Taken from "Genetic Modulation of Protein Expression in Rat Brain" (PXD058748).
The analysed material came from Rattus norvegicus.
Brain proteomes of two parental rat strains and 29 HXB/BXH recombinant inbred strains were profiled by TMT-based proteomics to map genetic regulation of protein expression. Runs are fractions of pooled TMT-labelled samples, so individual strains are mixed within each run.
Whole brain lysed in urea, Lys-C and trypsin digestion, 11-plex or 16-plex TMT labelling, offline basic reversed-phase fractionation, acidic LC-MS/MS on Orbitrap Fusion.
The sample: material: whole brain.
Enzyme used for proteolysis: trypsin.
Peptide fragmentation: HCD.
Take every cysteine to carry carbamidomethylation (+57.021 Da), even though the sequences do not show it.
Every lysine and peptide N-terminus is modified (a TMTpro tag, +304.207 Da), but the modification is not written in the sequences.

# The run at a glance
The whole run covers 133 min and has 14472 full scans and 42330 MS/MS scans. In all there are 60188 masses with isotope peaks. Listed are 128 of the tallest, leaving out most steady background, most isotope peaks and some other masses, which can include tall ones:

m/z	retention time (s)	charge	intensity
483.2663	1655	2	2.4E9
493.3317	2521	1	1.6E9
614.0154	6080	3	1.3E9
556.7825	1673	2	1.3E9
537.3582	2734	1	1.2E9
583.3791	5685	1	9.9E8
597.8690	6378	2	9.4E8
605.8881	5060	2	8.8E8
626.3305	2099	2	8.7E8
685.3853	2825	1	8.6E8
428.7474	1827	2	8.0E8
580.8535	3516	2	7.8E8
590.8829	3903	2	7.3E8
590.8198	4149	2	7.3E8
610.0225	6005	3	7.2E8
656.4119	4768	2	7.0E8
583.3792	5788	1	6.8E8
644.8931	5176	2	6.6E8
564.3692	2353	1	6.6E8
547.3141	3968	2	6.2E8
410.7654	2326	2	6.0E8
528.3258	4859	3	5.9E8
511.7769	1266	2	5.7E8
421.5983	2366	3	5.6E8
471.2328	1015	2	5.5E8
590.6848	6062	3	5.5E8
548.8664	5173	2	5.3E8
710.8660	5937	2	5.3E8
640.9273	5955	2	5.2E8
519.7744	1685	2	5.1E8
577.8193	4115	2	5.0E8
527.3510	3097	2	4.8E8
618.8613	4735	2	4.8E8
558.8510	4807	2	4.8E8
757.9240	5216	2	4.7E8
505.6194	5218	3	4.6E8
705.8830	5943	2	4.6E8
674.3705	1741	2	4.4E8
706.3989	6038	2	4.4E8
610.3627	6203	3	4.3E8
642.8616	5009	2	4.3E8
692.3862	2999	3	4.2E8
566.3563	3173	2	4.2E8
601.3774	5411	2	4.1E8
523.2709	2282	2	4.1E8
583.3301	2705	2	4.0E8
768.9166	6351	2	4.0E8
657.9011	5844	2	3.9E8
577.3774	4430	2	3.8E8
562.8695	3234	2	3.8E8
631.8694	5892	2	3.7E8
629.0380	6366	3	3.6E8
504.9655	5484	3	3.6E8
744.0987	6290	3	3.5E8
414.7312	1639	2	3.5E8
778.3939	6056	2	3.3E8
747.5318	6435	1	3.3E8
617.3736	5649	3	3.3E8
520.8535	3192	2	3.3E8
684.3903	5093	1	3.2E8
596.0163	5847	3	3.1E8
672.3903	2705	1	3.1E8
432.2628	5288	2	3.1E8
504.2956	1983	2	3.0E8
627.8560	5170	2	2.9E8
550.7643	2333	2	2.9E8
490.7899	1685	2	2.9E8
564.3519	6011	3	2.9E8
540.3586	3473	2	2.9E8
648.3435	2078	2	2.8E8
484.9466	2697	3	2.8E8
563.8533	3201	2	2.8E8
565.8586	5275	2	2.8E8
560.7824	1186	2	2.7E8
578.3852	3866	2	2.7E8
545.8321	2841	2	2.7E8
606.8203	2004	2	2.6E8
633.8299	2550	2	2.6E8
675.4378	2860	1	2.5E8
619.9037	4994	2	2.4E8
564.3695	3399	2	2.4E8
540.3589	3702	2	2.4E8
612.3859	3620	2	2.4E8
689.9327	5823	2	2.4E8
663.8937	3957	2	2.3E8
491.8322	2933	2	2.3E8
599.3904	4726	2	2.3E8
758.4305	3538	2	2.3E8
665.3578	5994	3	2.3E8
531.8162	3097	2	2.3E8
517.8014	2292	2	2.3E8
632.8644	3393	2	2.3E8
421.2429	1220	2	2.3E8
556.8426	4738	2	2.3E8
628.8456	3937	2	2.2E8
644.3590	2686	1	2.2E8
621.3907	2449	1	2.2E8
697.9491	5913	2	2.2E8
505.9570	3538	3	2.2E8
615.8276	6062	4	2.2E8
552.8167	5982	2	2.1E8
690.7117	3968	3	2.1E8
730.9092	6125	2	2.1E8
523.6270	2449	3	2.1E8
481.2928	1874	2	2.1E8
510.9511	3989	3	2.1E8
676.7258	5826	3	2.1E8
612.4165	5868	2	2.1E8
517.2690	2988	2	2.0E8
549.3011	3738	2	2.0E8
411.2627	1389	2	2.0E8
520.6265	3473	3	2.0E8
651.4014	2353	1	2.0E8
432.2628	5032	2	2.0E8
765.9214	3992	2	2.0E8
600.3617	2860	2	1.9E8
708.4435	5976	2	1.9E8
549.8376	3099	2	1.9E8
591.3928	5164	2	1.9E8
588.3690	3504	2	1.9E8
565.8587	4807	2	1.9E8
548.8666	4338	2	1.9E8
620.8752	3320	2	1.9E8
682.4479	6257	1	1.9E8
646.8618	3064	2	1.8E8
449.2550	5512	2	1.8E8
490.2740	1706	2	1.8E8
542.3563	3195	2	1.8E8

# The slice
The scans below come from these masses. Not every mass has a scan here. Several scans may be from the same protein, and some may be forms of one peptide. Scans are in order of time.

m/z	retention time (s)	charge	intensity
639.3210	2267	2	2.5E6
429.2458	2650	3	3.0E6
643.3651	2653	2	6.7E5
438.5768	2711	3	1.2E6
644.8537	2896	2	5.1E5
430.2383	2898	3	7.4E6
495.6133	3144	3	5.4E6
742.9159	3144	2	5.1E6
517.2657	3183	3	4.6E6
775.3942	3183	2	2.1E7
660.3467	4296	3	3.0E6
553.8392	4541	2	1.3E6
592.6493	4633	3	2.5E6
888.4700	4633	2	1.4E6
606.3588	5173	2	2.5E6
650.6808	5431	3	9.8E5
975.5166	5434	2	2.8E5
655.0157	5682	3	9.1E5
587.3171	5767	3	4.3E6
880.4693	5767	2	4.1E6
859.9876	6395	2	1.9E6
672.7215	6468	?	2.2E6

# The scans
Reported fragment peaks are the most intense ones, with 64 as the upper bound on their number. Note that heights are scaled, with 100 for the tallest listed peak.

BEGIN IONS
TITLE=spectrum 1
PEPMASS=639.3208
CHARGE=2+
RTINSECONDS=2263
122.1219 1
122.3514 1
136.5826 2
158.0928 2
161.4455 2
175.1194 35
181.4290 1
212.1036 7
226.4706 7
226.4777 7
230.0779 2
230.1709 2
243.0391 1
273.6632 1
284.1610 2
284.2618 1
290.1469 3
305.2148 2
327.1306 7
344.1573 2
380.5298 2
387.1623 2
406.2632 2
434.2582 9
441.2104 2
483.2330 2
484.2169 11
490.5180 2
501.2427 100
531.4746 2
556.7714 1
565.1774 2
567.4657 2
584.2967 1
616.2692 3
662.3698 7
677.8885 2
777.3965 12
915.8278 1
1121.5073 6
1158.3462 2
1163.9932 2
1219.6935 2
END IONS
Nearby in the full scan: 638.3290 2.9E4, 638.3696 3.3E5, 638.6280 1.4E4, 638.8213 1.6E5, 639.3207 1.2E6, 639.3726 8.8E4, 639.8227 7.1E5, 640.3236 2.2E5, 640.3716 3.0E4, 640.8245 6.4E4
Peak identities: 501.2427 is y4, 175.1194 is y1, 777.3965 is b4, 484.2169 is y4-NH3, 434.2582 is b1, 662.3698 is b3, 327.1306 is internal-DPN, 212.1036 is internal-PN, 290.1469 is y2, 616.2692 is y5, 387.1623 is y3-NH3, 406.2632 is a1, 230.0779 is internal-ND, 158.0928 is y1-NH3, 305.2148 is cleaved tag, 483.2330 is y4-H2O
Proposed peptide: EIDDPNDR, 95%
Source protein: Calmegin (Clgn, D3ZFS2)

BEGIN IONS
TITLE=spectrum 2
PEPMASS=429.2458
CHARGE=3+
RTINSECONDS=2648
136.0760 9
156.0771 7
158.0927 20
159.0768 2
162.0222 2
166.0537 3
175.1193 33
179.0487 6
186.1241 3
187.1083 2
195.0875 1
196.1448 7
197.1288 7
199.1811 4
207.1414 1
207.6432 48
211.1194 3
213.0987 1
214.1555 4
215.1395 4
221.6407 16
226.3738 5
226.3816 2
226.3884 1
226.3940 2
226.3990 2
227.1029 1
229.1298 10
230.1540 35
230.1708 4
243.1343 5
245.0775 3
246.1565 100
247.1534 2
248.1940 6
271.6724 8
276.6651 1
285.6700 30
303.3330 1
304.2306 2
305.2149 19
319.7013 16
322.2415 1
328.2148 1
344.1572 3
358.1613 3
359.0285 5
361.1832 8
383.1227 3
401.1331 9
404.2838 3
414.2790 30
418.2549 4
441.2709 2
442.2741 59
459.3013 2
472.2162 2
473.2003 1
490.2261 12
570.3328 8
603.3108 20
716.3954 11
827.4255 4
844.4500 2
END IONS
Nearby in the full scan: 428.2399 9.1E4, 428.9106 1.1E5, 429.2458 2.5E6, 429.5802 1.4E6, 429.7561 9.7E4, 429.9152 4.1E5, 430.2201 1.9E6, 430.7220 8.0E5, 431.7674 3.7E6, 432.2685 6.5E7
Peak identities: 246.1565 is y2, 442.2741 is b1, 175.1193 is y1, 414.2790 is a1, 285.6700 is b2²⁺, 603.3108 is y5, 158.0927 is y1-NH3, 305.2149 is cleaved tag, 221.6407 is b1²⁺, 490.2261 is y4, 716.3954 is y6, 229.1298 is y2-NH3, 570.3328 is b2, 361.1832 is y3, 243.1343 is internal-LE, 827.4255 is y7-NH3, 215.1395 is internal-LE-CO, 344.1572 is y3-NH3, 358.1613 is internal-LED, 245.0775 is internal-ED, 844.4500 is y7, 472.2162 is y4-H2O, 473.2003 is y4-NH3, 276.6651 is b2-H2O²⁺
Proposed peptide: HQLLEDAR, 99%
Source protein: Liprin-alpha-4 (Ppfia4, Q91Z80)

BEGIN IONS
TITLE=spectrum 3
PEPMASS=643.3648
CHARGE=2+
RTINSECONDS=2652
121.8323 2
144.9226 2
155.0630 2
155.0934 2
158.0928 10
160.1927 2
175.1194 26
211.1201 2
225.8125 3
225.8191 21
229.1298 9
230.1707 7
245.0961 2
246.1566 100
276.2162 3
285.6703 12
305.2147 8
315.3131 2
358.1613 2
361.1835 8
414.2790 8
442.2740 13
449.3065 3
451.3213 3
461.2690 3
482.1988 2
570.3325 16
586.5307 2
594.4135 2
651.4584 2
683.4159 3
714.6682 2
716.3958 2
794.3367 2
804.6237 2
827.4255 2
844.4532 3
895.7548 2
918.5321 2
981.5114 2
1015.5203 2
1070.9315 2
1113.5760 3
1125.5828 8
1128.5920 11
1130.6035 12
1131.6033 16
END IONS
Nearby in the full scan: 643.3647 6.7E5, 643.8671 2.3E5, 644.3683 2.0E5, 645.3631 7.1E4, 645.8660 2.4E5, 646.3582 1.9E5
Same neutral mass as scan 2, at another charge and at about the same time. Shared peaks include that scan's b1, b2, y1, y2, y3, y6 and y7.
Peak identities: 246.1566 is y2, 175.1194 is y1, 570.3325 is b2, 442.2740 is b1, 158.0928 is y1-NH3, 229.1298 is y2-NH3, 361.1835 is y3, 305.2147 is cleaved tag, 414.2790 is a1, 683.4159 is b3, 844.4532 is y7, 716.3958 is y6, 827.4255 is y7-NH3, 358.1613 is internal-LED
Proposed peptide: HQLLEDAR, 98%
Source protein: Liprin-alpha-4 (Ppfia4, Q91Z80)

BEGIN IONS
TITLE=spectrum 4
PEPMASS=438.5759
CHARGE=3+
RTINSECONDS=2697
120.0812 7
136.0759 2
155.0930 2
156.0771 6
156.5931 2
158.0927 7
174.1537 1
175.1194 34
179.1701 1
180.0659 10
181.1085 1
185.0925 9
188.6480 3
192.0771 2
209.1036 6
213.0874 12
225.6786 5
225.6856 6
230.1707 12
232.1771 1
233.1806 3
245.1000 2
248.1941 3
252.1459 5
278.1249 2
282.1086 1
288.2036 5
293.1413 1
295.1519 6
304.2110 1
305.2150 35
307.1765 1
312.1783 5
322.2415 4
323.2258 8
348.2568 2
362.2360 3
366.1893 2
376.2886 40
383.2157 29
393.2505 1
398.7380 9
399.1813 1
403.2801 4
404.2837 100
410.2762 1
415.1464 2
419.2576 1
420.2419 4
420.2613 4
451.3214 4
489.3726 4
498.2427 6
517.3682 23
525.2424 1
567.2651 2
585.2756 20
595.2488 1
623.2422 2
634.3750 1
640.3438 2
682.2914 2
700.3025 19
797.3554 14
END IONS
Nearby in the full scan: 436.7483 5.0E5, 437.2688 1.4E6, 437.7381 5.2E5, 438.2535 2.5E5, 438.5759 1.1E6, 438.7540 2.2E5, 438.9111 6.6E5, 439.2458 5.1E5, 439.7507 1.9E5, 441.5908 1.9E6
Peak identities: 404.2837 is b1, 376.2886 is a1, 305.2150 is cleaved tag, 175.1194 is y1, 383.2157 is y3, 517.3682 is b2, 585.2756 is y5, 700.3025 is y6, 797.3554 is y7, 213.0874 is internal-PD, 185.0925 is internal-PD-CO, 158.0927 is y1-NH3, 209.1036 is internal-AH, 295.1519 is y2-NH3, 498.2427 is y4, 312.1783 is y2, 489.3726 is a2, 366.1893 is y3-NH3, 156.5931 is y2²⁺, 415.1464 is internal-PDSD, 682.2914 is y6-H2O, 623.2422 is internal-PDSDAH, 567.2651 is y5-H2O, 399.1813 is y7²⁺, 181.1085 is internal-AH-CO, 293.1413 is y5²⁺
Proposed peptide: VIPDSDAHR, 99%
Source protein: PDZ domain-containing protein 11 (Pdzd11, A6IQ85)

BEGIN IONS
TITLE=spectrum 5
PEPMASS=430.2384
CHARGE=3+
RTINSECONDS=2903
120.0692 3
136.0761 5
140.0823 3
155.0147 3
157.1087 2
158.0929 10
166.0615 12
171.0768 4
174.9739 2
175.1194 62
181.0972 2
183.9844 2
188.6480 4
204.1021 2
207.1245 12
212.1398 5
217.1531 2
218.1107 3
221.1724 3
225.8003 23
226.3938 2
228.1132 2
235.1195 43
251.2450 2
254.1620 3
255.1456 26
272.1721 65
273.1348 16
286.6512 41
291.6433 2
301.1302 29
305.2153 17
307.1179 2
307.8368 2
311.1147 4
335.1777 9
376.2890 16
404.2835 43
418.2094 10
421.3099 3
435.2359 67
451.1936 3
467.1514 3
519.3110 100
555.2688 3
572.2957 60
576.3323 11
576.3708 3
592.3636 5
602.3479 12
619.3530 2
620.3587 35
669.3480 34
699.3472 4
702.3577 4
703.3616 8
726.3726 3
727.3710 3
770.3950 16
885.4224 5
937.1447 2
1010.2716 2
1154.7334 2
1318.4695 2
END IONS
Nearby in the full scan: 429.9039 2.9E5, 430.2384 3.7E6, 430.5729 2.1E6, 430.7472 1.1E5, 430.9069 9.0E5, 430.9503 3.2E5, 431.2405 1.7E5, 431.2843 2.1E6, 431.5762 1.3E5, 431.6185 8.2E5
Peak identities: 519.3110 is b2, 435.2359 is y3, 272.1721 is y2, 175.1194 is y1, 572.2957 is y4, 404.2835 is b1, 235.1195 is internal-PH, 286.6512 is y4²⁺, 620.3587 is b3, 669.3480 is y5, 301.1302 is internal-HY, 255.1456 is y2-NH3, 305.2153 is cleaved tag, 273.1348 is internal-HY-CO, 376.2890 is a1, 770.3950 is y6, 207.1245 is internal-PH-CO, 602.3479 is b3-H2O, 158.0929 is y1-NH3, 418.2094 is y3-NH3, 335.1777 is y5²⁺, 136.0761 is immonium Y, 885.4224 is y7, 592.3636 is a3, 254.1620 is y2-H2O, 451.1936 is internal-DTPH, 555.2688 is y4-NH3, 157.1087 is y1-H2O
Proposed peptide: VDTPHYPR, 99%
Source protein: Protein kinase C delta type (Prkcd, P09215)

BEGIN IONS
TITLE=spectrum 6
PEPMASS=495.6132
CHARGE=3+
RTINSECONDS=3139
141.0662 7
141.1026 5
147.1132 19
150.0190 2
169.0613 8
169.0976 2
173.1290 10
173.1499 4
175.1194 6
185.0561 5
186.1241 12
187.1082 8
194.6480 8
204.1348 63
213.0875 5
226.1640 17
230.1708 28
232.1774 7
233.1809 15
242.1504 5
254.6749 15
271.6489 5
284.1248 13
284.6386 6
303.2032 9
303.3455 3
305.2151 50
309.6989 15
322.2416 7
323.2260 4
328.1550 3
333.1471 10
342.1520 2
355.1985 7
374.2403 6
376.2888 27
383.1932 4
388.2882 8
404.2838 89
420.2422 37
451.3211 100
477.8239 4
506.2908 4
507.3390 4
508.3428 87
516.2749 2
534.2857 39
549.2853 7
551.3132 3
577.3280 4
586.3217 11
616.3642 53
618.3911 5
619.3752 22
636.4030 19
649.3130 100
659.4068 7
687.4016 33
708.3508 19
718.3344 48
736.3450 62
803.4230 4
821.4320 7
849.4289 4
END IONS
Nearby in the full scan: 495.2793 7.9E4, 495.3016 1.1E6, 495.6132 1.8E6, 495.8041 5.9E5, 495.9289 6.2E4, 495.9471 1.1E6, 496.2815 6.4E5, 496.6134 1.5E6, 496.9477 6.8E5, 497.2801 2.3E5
Peak identities: 649.3130 is b3, 451.3211 is y1, 508.3428 is y2, 736.3450 is b4, 305.2151 is cleaved tag, 718.3344 is b4-H2O, 534.2857 is b2, 420.2422 is b1, 619.3752 is y3-NH3, 708.3508 is a4, 636.4030 is y3, 226.1640 is y1²⁺, 254.6749 is y2²⁺, 821.4320 is a5, 618.3911 is y3-H2O, 242.1504 is internal-LQ, 506.2908 is a2, 849.4289 is b5, 516.2749 is b2-H2O
Proposed peptide: DNDSLQGK, 99%
Source protein: Rab GTPase-binding effector protein 1 (Rabep1, O35550)

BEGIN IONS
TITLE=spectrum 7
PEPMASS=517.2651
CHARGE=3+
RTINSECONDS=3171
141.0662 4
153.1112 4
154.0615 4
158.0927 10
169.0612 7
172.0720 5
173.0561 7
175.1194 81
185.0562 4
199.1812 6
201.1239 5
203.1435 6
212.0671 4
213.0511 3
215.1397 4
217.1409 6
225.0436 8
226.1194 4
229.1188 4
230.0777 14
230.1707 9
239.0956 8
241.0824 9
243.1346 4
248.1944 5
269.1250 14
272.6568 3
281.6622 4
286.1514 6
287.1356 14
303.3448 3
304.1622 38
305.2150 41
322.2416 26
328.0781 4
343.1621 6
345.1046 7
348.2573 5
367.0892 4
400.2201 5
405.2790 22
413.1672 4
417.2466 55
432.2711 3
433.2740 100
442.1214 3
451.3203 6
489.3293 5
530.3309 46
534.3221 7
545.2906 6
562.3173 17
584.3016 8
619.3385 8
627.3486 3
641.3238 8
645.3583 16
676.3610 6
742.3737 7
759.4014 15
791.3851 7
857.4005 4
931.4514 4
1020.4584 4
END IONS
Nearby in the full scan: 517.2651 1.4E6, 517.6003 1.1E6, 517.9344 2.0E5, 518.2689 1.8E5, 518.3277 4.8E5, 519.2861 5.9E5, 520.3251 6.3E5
Peak identities: 433.2740 is b1, 175.1194 is y1, 417.2466 is y3, 530.3309 is y4, 305.2150 is cleaved tag, 304.1622 is y2, 405.2790 is a1, 562.3173 is b2, 645.3583 is y5, 759.4014 is y6, 287.1356 is y2-NH3, 230.0777 is internal-DN, 158.0927 is y1-NH3, 619.3385 is b3, 791.3851 is b5, 345.1046 is internal-DND, 173.0561 is internal-GD, 742.3737 is y6-NH3, 534.3221 is a2, 286.1514 is y2-H2O, 545.2906 is b2-NH3, 343.1621 is internal-NDL, 676.3610 is b4, 400.2201 is y3-NH3, 201.1239 is internal-DL-CO, 857.4005 is y7-NH3, 243.1346 is internal-IE, 931.4514 is y8, 229.1188 is internal-DL, 215.1397 is internal-IE-CO, 1020.4584 is b7, 627.3486 is y5-H2O
Proposed peptide: QEGGDNDLIER, 99%
Source protein: Adenylosuccinate lyase (Adsl, A6HSY1)

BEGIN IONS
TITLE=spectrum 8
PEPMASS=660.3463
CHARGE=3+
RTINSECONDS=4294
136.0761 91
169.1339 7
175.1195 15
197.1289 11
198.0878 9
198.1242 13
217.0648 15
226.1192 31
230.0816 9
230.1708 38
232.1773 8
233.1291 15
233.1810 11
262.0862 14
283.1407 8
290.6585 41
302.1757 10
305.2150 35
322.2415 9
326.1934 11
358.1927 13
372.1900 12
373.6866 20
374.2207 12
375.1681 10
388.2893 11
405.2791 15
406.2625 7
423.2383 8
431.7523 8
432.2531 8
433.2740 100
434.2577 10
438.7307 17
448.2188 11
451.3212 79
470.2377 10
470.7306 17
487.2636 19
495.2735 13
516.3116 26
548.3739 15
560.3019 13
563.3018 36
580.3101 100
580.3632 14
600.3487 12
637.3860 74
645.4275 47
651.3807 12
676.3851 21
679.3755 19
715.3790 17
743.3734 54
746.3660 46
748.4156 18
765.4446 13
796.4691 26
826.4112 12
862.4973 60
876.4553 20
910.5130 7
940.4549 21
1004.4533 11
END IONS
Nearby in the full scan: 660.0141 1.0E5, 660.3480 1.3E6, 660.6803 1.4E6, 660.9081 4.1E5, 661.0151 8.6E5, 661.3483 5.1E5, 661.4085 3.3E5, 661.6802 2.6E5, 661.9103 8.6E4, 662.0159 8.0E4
Peak identities: 580.3101 is b2, 433.2740 is b1, 136.0761 is immonium Y, 451.3212 is y1, 637.3860 is y3, 862.4973 is y5, 743.3734 is b3, 305.2150 is cleaved tag, 226.1192 is internal-PQ, 516.3116 is b2-CH4SO, 940.4549 is b5-CH4SO, 679.3755 is b3-CH4SO, 748.4156 is y4-NH3, 715.3790 is a3, 405.2791 is a1, 262.0862 is internal-M[+15.9949]N, 580.3632 is y2, 765.4446 is y4, 198.1242 is internal-PQ-CO, 826.4112 is b4-CH4SO, 374.2207 is y4-H2O²⁺, 1004.4533 is b5, 375.1681 is internal-M[+15.9949]NL, 283.1407 is internal-PQG, 423.2383 is y5-NH3²⁺, 432.2531 is y5²⁺ M+1, 431.7523 is y5²⁺
Proposed peptide: QM[+15.9949]YM[+15.9949]NLPQGEK, 99%
Source protein: Glutamine synthetase (Glul, P09606)

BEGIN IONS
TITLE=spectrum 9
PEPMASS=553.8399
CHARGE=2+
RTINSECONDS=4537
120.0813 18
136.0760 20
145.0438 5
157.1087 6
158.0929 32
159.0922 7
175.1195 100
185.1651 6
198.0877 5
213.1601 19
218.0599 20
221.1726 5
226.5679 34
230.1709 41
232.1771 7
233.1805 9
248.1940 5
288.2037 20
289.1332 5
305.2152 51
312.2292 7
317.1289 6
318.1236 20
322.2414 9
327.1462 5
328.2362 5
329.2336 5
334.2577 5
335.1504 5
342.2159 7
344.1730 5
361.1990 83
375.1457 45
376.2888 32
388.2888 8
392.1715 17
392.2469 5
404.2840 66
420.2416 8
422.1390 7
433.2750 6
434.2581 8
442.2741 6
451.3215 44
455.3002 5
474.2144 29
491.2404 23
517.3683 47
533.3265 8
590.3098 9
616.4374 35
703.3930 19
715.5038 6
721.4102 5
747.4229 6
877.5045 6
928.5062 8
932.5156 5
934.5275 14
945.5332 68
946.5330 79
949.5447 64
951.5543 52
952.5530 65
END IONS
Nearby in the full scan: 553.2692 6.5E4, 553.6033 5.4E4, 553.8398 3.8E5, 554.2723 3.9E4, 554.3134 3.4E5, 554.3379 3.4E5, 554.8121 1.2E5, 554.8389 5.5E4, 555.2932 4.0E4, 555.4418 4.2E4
Peak identities: 175.1195 is y1, 404.2840 is b1, 305.2152 is cleaved tag, 517.3683 is b2, 375.1457 is y3-NH3, 616.4374 is b3, 376.2888 is a1, 158.0929 is y1-NH3, 474.2144 is y4-NH3, 491.2404 is y4, 318.1236 is y2-NH3, 703.3930 is y6, 392.1715 is y3, 590.3098 is y5, 312.2292 is internal-IVV, 317.1289 is internal-VGC, 157.1087 is y1-H2O, 715.5038 is b4, 335.1504 is y2
Proposed peptide: VIVVGCR, 99%
Source protein: Quinone oxidoreductase (Cryz, Q6AYT0)

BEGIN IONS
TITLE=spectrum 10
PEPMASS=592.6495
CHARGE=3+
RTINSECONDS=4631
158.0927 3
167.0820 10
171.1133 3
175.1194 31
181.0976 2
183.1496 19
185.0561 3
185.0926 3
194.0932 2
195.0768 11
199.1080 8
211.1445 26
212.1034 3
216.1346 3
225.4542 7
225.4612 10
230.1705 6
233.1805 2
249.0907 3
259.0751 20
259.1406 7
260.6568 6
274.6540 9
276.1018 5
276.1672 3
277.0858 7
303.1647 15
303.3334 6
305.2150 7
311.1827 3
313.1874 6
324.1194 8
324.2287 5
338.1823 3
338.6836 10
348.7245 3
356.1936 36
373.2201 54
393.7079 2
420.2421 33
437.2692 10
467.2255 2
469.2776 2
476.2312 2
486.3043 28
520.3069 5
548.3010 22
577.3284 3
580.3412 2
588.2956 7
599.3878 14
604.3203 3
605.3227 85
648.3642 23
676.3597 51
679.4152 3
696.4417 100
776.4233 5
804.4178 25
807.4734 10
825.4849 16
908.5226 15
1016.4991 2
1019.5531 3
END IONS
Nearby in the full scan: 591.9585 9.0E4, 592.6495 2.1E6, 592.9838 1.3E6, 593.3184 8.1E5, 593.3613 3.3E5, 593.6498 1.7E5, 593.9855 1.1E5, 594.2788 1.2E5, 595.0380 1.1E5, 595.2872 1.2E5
Peak identities: 696.4417 is y6, 605.3227 is b3, 373.2201 is y3, 676.3597 is b4, 356.1936 is y3-NH3, 420.2421 is b1, 175.1194 is y1, 486.3043 is y4, 211.1445 is internal-PL, 804.4178 is b5, 648.3642 is a4, 548.3010 is b2, 259.0751 is internal-M[+15.9949]E-H2O, 183.1496 is internal-PL-CO, 825.4849 is y7, 908.5226 is y8-CH4SO, 599.3878 is y5, 807.4734 is y7-H2O, 199.1080 is internal-PT, 277.0858 is internal-M[+15.9949]E, 305.2150 is cleaved tag, 259.1406 is y2-NH3, 588.2956 is b3-NH3, 324.2287 is internal-PLL, 276.1018 is internal-QM[+15.9949], 776.4233 is a5, 520.3069 is a2, 348.7245 is y6²⁺, 276.1672 is y2, 171.1133 is internal-PT-CO, 249.0907 is internal-M[+15.9949]E-CO, 679.4152 is y6-NH3, 577.3284 is a3, 158.0927 is y1-NH3, 181.0976 is internal-PT-H2O, 1016.4991 is b7-CH4SO, 469.2776 is y4-NH3
Proposed peptide: DQGAQM[+15.9949]EPLLPTR, 99%
Source protein: Sodium-driven chloride bicarbonate exchanger (Slc4a10, Q80ZA5)

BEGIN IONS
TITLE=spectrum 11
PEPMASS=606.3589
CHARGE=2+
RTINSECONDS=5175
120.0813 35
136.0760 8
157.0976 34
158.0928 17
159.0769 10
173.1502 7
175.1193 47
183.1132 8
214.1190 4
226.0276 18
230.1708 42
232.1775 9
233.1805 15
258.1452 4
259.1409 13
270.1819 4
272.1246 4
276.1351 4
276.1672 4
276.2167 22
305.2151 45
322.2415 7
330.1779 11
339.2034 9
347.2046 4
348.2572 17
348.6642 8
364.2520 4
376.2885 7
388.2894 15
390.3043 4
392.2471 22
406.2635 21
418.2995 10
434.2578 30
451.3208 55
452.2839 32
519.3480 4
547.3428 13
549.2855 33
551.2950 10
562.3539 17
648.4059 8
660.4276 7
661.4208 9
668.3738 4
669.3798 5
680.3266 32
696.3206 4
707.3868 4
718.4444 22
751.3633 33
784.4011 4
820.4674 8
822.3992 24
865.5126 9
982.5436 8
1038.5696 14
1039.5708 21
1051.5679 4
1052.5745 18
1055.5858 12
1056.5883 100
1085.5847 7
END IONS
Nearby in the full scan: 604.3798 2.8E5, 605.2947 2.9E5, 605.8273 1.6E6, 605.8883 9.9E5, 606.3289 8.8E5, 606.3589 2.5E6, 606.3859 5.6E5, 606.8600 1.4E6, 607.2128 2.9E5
Peak identities: 175.1193 is y1, 305.2151 is cleaved tag, 120.0813 is immonium F, 718.4444 is b5, 392.2471 is b1, 158.0928 is y1-NH3, 562.3539 is b3, 259.1409 is y2-NH3, 330.1779 is y3-NH3, 551.2950 is y5, 661.4208 is b4, 865.5126 is b6, 820.4674 is y8, 270.1819 is internal-LGV, 347.2046 is y3, 707.3868 is y7, 364.2520 is a1, 276.1672 is y2, 214.1190 is internal-GVG, 276.1351 is internal-GFA
Proposed peptide: SLGVGFATR, 99%
Source protein: Fatty acid-binding protein, heart (Fabp3, P07483)

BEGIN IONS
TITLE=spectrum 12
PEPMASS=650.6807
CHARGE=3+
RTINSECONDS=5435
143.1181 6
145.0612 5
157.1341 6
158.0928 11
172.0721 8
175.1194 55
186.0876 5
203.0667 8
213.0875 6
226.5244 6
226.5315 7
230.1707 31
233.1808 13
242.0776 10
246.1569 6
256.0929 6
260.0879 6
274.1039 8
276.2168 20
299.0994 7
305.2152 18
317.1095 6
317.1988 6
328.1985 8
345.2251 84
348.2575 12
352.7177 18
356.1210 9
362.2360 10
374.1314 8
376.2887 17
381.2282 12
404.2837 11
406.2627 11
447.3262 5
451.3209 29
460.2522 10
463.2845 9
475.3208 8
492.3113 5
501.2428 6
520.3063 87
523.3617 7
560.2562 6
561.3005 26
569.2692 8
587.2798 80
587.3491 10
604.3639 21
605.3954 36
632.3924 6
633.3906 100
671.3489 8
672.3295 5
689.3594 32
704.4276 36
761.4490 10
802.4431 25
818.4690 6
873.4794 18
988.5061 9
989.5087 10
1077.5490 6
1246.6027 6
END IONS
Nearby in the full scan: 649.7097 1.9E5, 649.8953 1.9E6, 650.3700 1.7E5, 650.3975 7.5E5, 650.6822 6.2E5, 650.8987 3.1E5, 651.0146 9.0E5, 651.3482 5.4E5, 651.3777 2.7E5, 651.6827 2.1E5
Peak identities: 633.3906 is b4, 520.3063 is b3, 345.2251 is y3, 175.1194 is y1, 605.3954 is a4, 704.4276 is b5, 689.3594 is y6, 561.3005 is y5, 802.4431 is y7, 305.2152 is cleaved tag, 873.4794 is y8, 406.2627 is b1, 158.0928 is y1-NH3, 761.4490 is b6, 460.2522 is y4, 989.5087 is y9 M+1, 242.0776 is internal-GSD-H2O, 988.5061 is y9, 463.2845 is b2, 274.1039 is internal-SDA, 671.3489 is y6-H2O, 203.0667 is internal-SD, 328.1985 is y3-NH3, 172.0721 is internal-GGG, 1077.5490 is b10, 818.4690 is b7, 1246.6027 is y13, 256.0929 is internal-SDA-H2O, 317.1095 is internal-GGSD, 260.0879 is internal-GSD, 672.3295 is y6-NH3, 145.0612 is internal-GS, 186.0876 is internal-AGG, 492.3113 is a3
Proposed peptide: TGGLAGGGSDALQTDGLR, 99%
Source protein: Synaptopodin-2 (Synpo2, D4A702)

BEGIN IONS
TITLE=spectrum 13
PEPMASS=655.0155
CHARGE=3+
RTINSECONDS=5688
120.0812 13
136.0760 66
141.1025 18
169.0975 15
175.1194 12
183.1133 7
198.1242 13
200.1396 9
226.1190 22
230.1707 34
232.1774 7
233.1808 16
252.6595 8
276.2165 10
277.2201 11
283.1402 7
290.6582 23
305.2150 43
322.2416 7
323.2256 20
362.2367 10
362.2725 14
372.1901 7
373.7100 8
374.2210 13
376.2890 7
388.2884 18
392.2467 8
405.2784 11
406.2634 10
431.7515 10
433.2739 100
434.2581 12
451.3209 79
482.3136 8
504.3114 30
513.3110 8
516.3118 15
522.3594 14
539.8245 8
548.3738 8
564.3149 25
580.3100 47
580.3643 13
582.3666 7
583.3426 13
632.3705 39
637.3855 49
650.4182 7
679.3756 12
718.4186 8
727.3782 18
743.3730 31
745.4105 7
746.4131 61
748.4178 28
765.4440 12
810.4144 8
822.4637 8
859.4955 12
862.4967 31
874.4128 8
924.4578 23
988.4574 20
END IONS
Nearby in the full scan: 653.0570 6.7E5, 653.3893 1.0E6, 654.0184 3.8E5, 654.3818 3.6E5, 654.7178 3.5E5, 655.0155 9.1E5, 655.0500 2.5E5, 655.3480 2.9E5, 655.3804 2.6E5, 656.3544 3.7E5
Relative to scan 8, the neutral mass is about 15.99 Da lighter. Recurring here: that scan's b2, b3, y1, y2, y3, y4, y5 and y5²⁺. Shifted by that mass: that scan's b5 to 988.4574.
Peak identities: 433.2739 is b1, 451.3209 is y1, 136.0760 is immonium Y, 637.3855 is y3, 580.3100 is b2, 305.2150 is cleaved tag, 862.4967 is y5, 743.3730 is b3, 748.4178 is y4-NH3, 924.4578 is b5-CH4SO, 226.1190 is internal-PQ, 988.4574 is b5, 516.3118 is b2-CH4SO, 198.1242 is internal-PQ-CO, 580.3643 is y2, 374.2210 is y4-H2O²⁺, 679.3756 is b3-CH4SO, 765.4440 is y4, 405.2784 is a1, 431.7515 is y5²⁺, 810.4144 is b4-CH4SO, 874.4128 is b4, 283.1402 is internal-PQG
Proposed peptide: QM[+15.9949]YMNLPQGEK, 95%
Source protein: Glutamine synthetase (Glul, P09606)

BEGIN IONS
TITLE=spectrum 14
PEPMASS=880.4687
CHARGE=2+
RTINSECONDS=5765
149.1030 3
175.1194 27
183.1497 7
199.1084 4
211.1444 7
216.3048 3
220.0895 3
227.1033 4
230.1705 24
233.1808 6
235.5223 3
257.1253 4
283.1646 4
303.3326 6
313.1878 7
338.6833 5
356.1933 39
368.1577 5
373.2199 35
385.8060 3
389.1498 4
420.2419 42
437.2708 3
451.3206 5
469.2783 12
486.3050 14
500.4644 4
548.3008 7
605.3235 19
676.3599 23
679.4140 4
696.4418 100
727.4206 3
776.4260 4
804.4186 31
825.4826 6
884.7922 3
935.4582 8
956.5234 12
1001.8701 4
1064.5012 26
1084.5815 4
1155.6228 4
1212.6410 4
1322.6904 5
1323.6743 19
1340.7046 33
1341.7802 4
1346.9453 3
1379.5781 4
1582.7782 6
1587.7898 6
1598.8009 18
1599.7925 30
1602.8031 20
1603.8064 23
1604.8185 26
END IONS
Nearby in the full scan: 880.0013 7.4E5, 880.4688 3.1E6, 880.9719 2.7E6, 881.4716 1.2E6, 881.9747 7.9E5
Against scan 10, the neutral mass is about 16.00 Da lighter. The peaks in common include scan 10's b3, b4, b5, y1, y3, y4, y6 and y7.
Peak identities: 696.4418 is y6, 420.2419 is b1, 356.1933 is y3-NH3, 373.2199 is y3, 1340.7046 is y12, 804.4186 is b5, 175.1194 is y1, 1064.5012 is b7, 676.3599 is b4, 605.3235 is b3, 1323.6743 is y12-NH3, 486.3050 is y4, 469.2783 is y4-NH3, 956.5234 is y8, 935.4582 is b6, 548.3008 is b2, 211.1444 is internal-PL, 183.1497 is internal-PL-CO, 825.4826 is y7, 1322.6904 is y12-H2O, 257.1253 is internal-QGA, 1212.6410 is y11, 1155.6228 is y10, 389.1498 is internal-QME, 227.1033 is internal-EP, 776.4260 is a5, 199.1084 is internal-PT, 679.4140 is y6-NH3, 1084.5815 is y9
Proposed peptide: DQGAQMEPLLPTR, 99%
Source protein: Sodium-driven chloride bicarbonate exchanger (Slc4a10, Q80ZA5)

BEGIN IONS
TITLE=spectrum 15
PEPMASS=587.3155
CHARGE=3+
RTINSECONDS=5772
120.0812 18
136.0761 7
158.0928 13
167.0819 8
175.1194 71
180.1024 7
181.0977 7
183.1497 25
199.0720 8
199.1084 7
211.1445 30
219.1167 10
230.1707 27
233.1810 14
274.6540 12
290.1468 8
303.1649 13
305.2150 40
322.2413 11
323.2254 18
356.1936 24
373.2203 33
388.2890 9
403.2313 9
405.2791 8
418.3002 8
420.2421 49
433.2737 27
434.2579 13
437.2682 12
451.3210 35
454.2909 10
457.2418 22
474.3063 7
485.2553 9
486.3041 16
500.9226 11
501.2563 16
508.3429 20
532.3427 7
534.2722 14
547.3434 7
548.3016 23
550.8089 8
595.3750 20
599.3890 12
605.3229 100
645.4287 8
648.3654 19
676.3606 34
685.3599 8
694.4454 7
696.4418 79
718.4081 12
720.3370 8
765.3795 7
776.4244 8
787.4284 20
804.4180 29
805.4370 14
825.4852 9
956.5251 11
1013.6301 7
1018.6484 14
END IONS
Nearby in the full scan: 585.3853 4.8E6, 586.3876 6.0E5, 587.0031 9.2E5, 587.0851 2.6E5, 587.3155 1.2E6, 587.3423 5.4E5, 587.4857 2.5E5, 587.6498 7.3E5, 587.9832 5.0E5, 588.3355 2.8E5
Same neutral mass as scan 14, at another charge and at about the same time. Recurring here: that scan's b4, b5, y1, y3, y4, y6, y7 and y8.
Peak identities: 605.3229 is b3, 696.4418 is y6, 175.1194 is y1, 420.2421 is b1, 305.2150 is cleaved tag, 676.3606 is b4, 373.2203 is y3, 211.1445 is internal-PL, 804.4180 is b5, 183.1497 is internal-PL-CO, 356.1936 is y3-NH3, 548.3016 is b2, 648.3654 is a4, 486.3041 is y4, 158.0928 is y1-NH3, 599.3890 is y5, 956.5251 is y8, 825.4852 is y7, 776.4244 is a5, 181.0977 is internal-PT-H2O, 199.1084 is internal-PT
Proposed peptide: DQGAQMEPLLPTR, 99%
Source protein: Sodium-driven chloride bicarbonate exchanger (Slc4a10, Q80ZA5)
Likely also present: DQGLSIM[+15.9949]VSGK (3+, m/z 587.00): 451.3210 is y1, 508.3429 is y2, 595.3750 is y3, 694.4454 is y4, 718.4081 is b4, 805.4370 is b5

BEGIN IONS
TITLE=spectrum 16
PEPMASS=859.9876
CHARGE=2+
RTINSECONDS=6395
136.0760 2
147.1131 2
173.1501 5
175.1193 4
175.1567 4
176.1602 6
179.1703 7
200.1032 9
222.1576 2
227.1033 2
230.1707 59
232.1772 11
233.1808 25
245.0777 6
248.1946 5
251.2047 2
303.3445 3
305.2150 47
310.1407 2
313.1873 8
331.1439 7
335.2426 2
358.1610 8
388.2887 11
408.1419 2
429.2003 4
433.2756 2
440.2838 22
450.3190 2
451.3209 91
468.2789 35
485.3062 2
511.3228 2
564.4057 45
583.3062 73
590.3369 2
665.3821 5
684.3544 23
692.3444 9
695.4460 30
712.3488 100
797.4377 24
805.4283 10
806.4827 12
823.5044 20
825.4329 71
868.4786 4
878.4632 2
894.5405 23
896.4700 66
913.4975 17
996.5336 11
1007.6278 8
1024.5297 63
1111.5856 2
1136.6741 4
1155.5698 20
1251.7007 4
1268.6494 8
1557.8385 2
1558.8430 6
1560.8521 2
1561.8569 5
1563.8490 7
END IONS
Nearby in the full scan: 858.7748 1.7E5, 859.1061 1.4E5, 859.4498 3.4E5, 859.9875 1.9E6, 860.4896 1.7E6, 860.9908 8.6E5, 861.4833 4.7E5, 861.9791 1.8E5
Peak identities: 712.3488 is b3, 451.3209 is y1, 583.3062 is b2, 825.4329 is b4, 896.4700 is b5, 1024.5297 is b6, 305.2150 is cleaved tag, 564.4057 is y2, 468.2789 is b1, 695.4460 is y3, 797.4377 is a4, 894.5405 is y5, 684.3544 is a3, 440.2838 is a1, 1155.5698 is b7, 823.5044 is y4, 806.4827 is y4-NH3, 996.5336 is a6, 200.1032 is internal-AQ, 1007.6278 is y6, 358.1610 is internal-DEL, 1268.6494 is b8, 313.1873 is internal-LAQ, 331.1439 is internal-AQM, 245.0777 is internal-DE, 868.4786 is a5, 1136.6741 is y7, 429.2003 is internal-DELA, 1251.7007 is y8, 136.0760 is immonium Y, 878.4632 is b5-H2O
Proposed peptide: YDELAQMLK, 99%
Source protein: Monoglyceride lipase (Mgll, Q8R431)

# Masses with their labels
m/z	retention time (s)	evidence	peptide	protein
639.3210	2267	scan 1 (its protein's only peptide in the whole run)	EIDDPNDR	Clgn (rests on one peptide)
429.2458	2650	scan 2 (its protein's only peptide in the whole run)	HQLLEDAR	Ppfia4 (rests on one peptide)
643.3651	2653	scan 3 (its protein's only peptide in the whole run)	HQLLEDAR	Ppfia4 (rests on one peptide)
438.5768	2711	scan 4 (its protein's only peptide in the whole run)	VIPDSDAHR	Pdzd11 (rests on one peptide)
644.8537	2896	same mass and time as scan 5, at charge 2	VDTPHYPR	Prkcd
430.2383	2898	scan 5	VDTPHYPR	Prkcd
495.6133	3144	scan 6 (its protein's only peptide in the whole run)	DNDSLQGK	Rabep1 (rests on one peptide)
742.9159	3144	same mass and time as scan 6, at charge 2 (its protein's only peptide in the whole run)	DNDSLQGK	Rabep1 (rests on one peptide)
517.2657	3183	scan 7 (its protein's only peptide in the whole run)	QEGGDNDLIER	Adsl (rests on one peptide)
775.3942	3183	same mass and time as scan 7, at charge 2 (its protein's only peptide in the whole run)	QEGGDNDLIER	Adsl (rests on one peptide)
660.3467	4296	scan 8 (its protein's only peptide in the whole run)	QM[+15.9949]YM[+15.9949]NLPQGEK	Glul (rests on one peptide)
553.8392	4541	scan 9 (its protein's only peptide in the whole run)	VIVVGCR	Cryz (rests on one peptide)
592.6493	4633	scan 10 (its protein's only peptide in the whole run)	DQGAQM[+15.9949]EPLLPTR	Slc4a10 (rests on one peptide)
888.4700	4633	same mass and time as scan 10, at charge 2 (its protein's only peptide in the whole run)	DQGAQM[+15.9949]EPLLPTR	Slc4a10 (rests on one peptide)
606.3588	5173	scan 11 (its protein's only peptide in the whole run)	SLGVGFATR	Fabp3 (rests on one peptide)
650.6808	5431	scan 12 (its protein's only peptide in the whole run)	TGGLAGGGSDALQTDGLR	Synpo2 (rests on one peptide)
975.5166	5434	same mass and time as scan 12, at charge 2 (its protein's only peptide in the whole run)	TGGLAGGGSDALQTDGLR	Synpo2 (rests on one peptide)
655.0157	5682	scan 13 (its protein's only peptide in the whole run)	QM[+15.9949]YMNLPQGEK	Glul (rests on one peptide)
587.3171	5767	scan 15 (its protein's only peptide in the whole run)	DQGAQMEPLLPTR	Slc4a10 (rests on one peptide)
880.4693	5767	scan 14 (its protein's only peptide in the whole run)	DQGAQMEPLLPTR	Slc4a10 (rests on one peptide)
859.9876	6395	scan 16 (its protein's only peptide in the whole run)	YDELAQMLK	Mgll (rests on one peptide)
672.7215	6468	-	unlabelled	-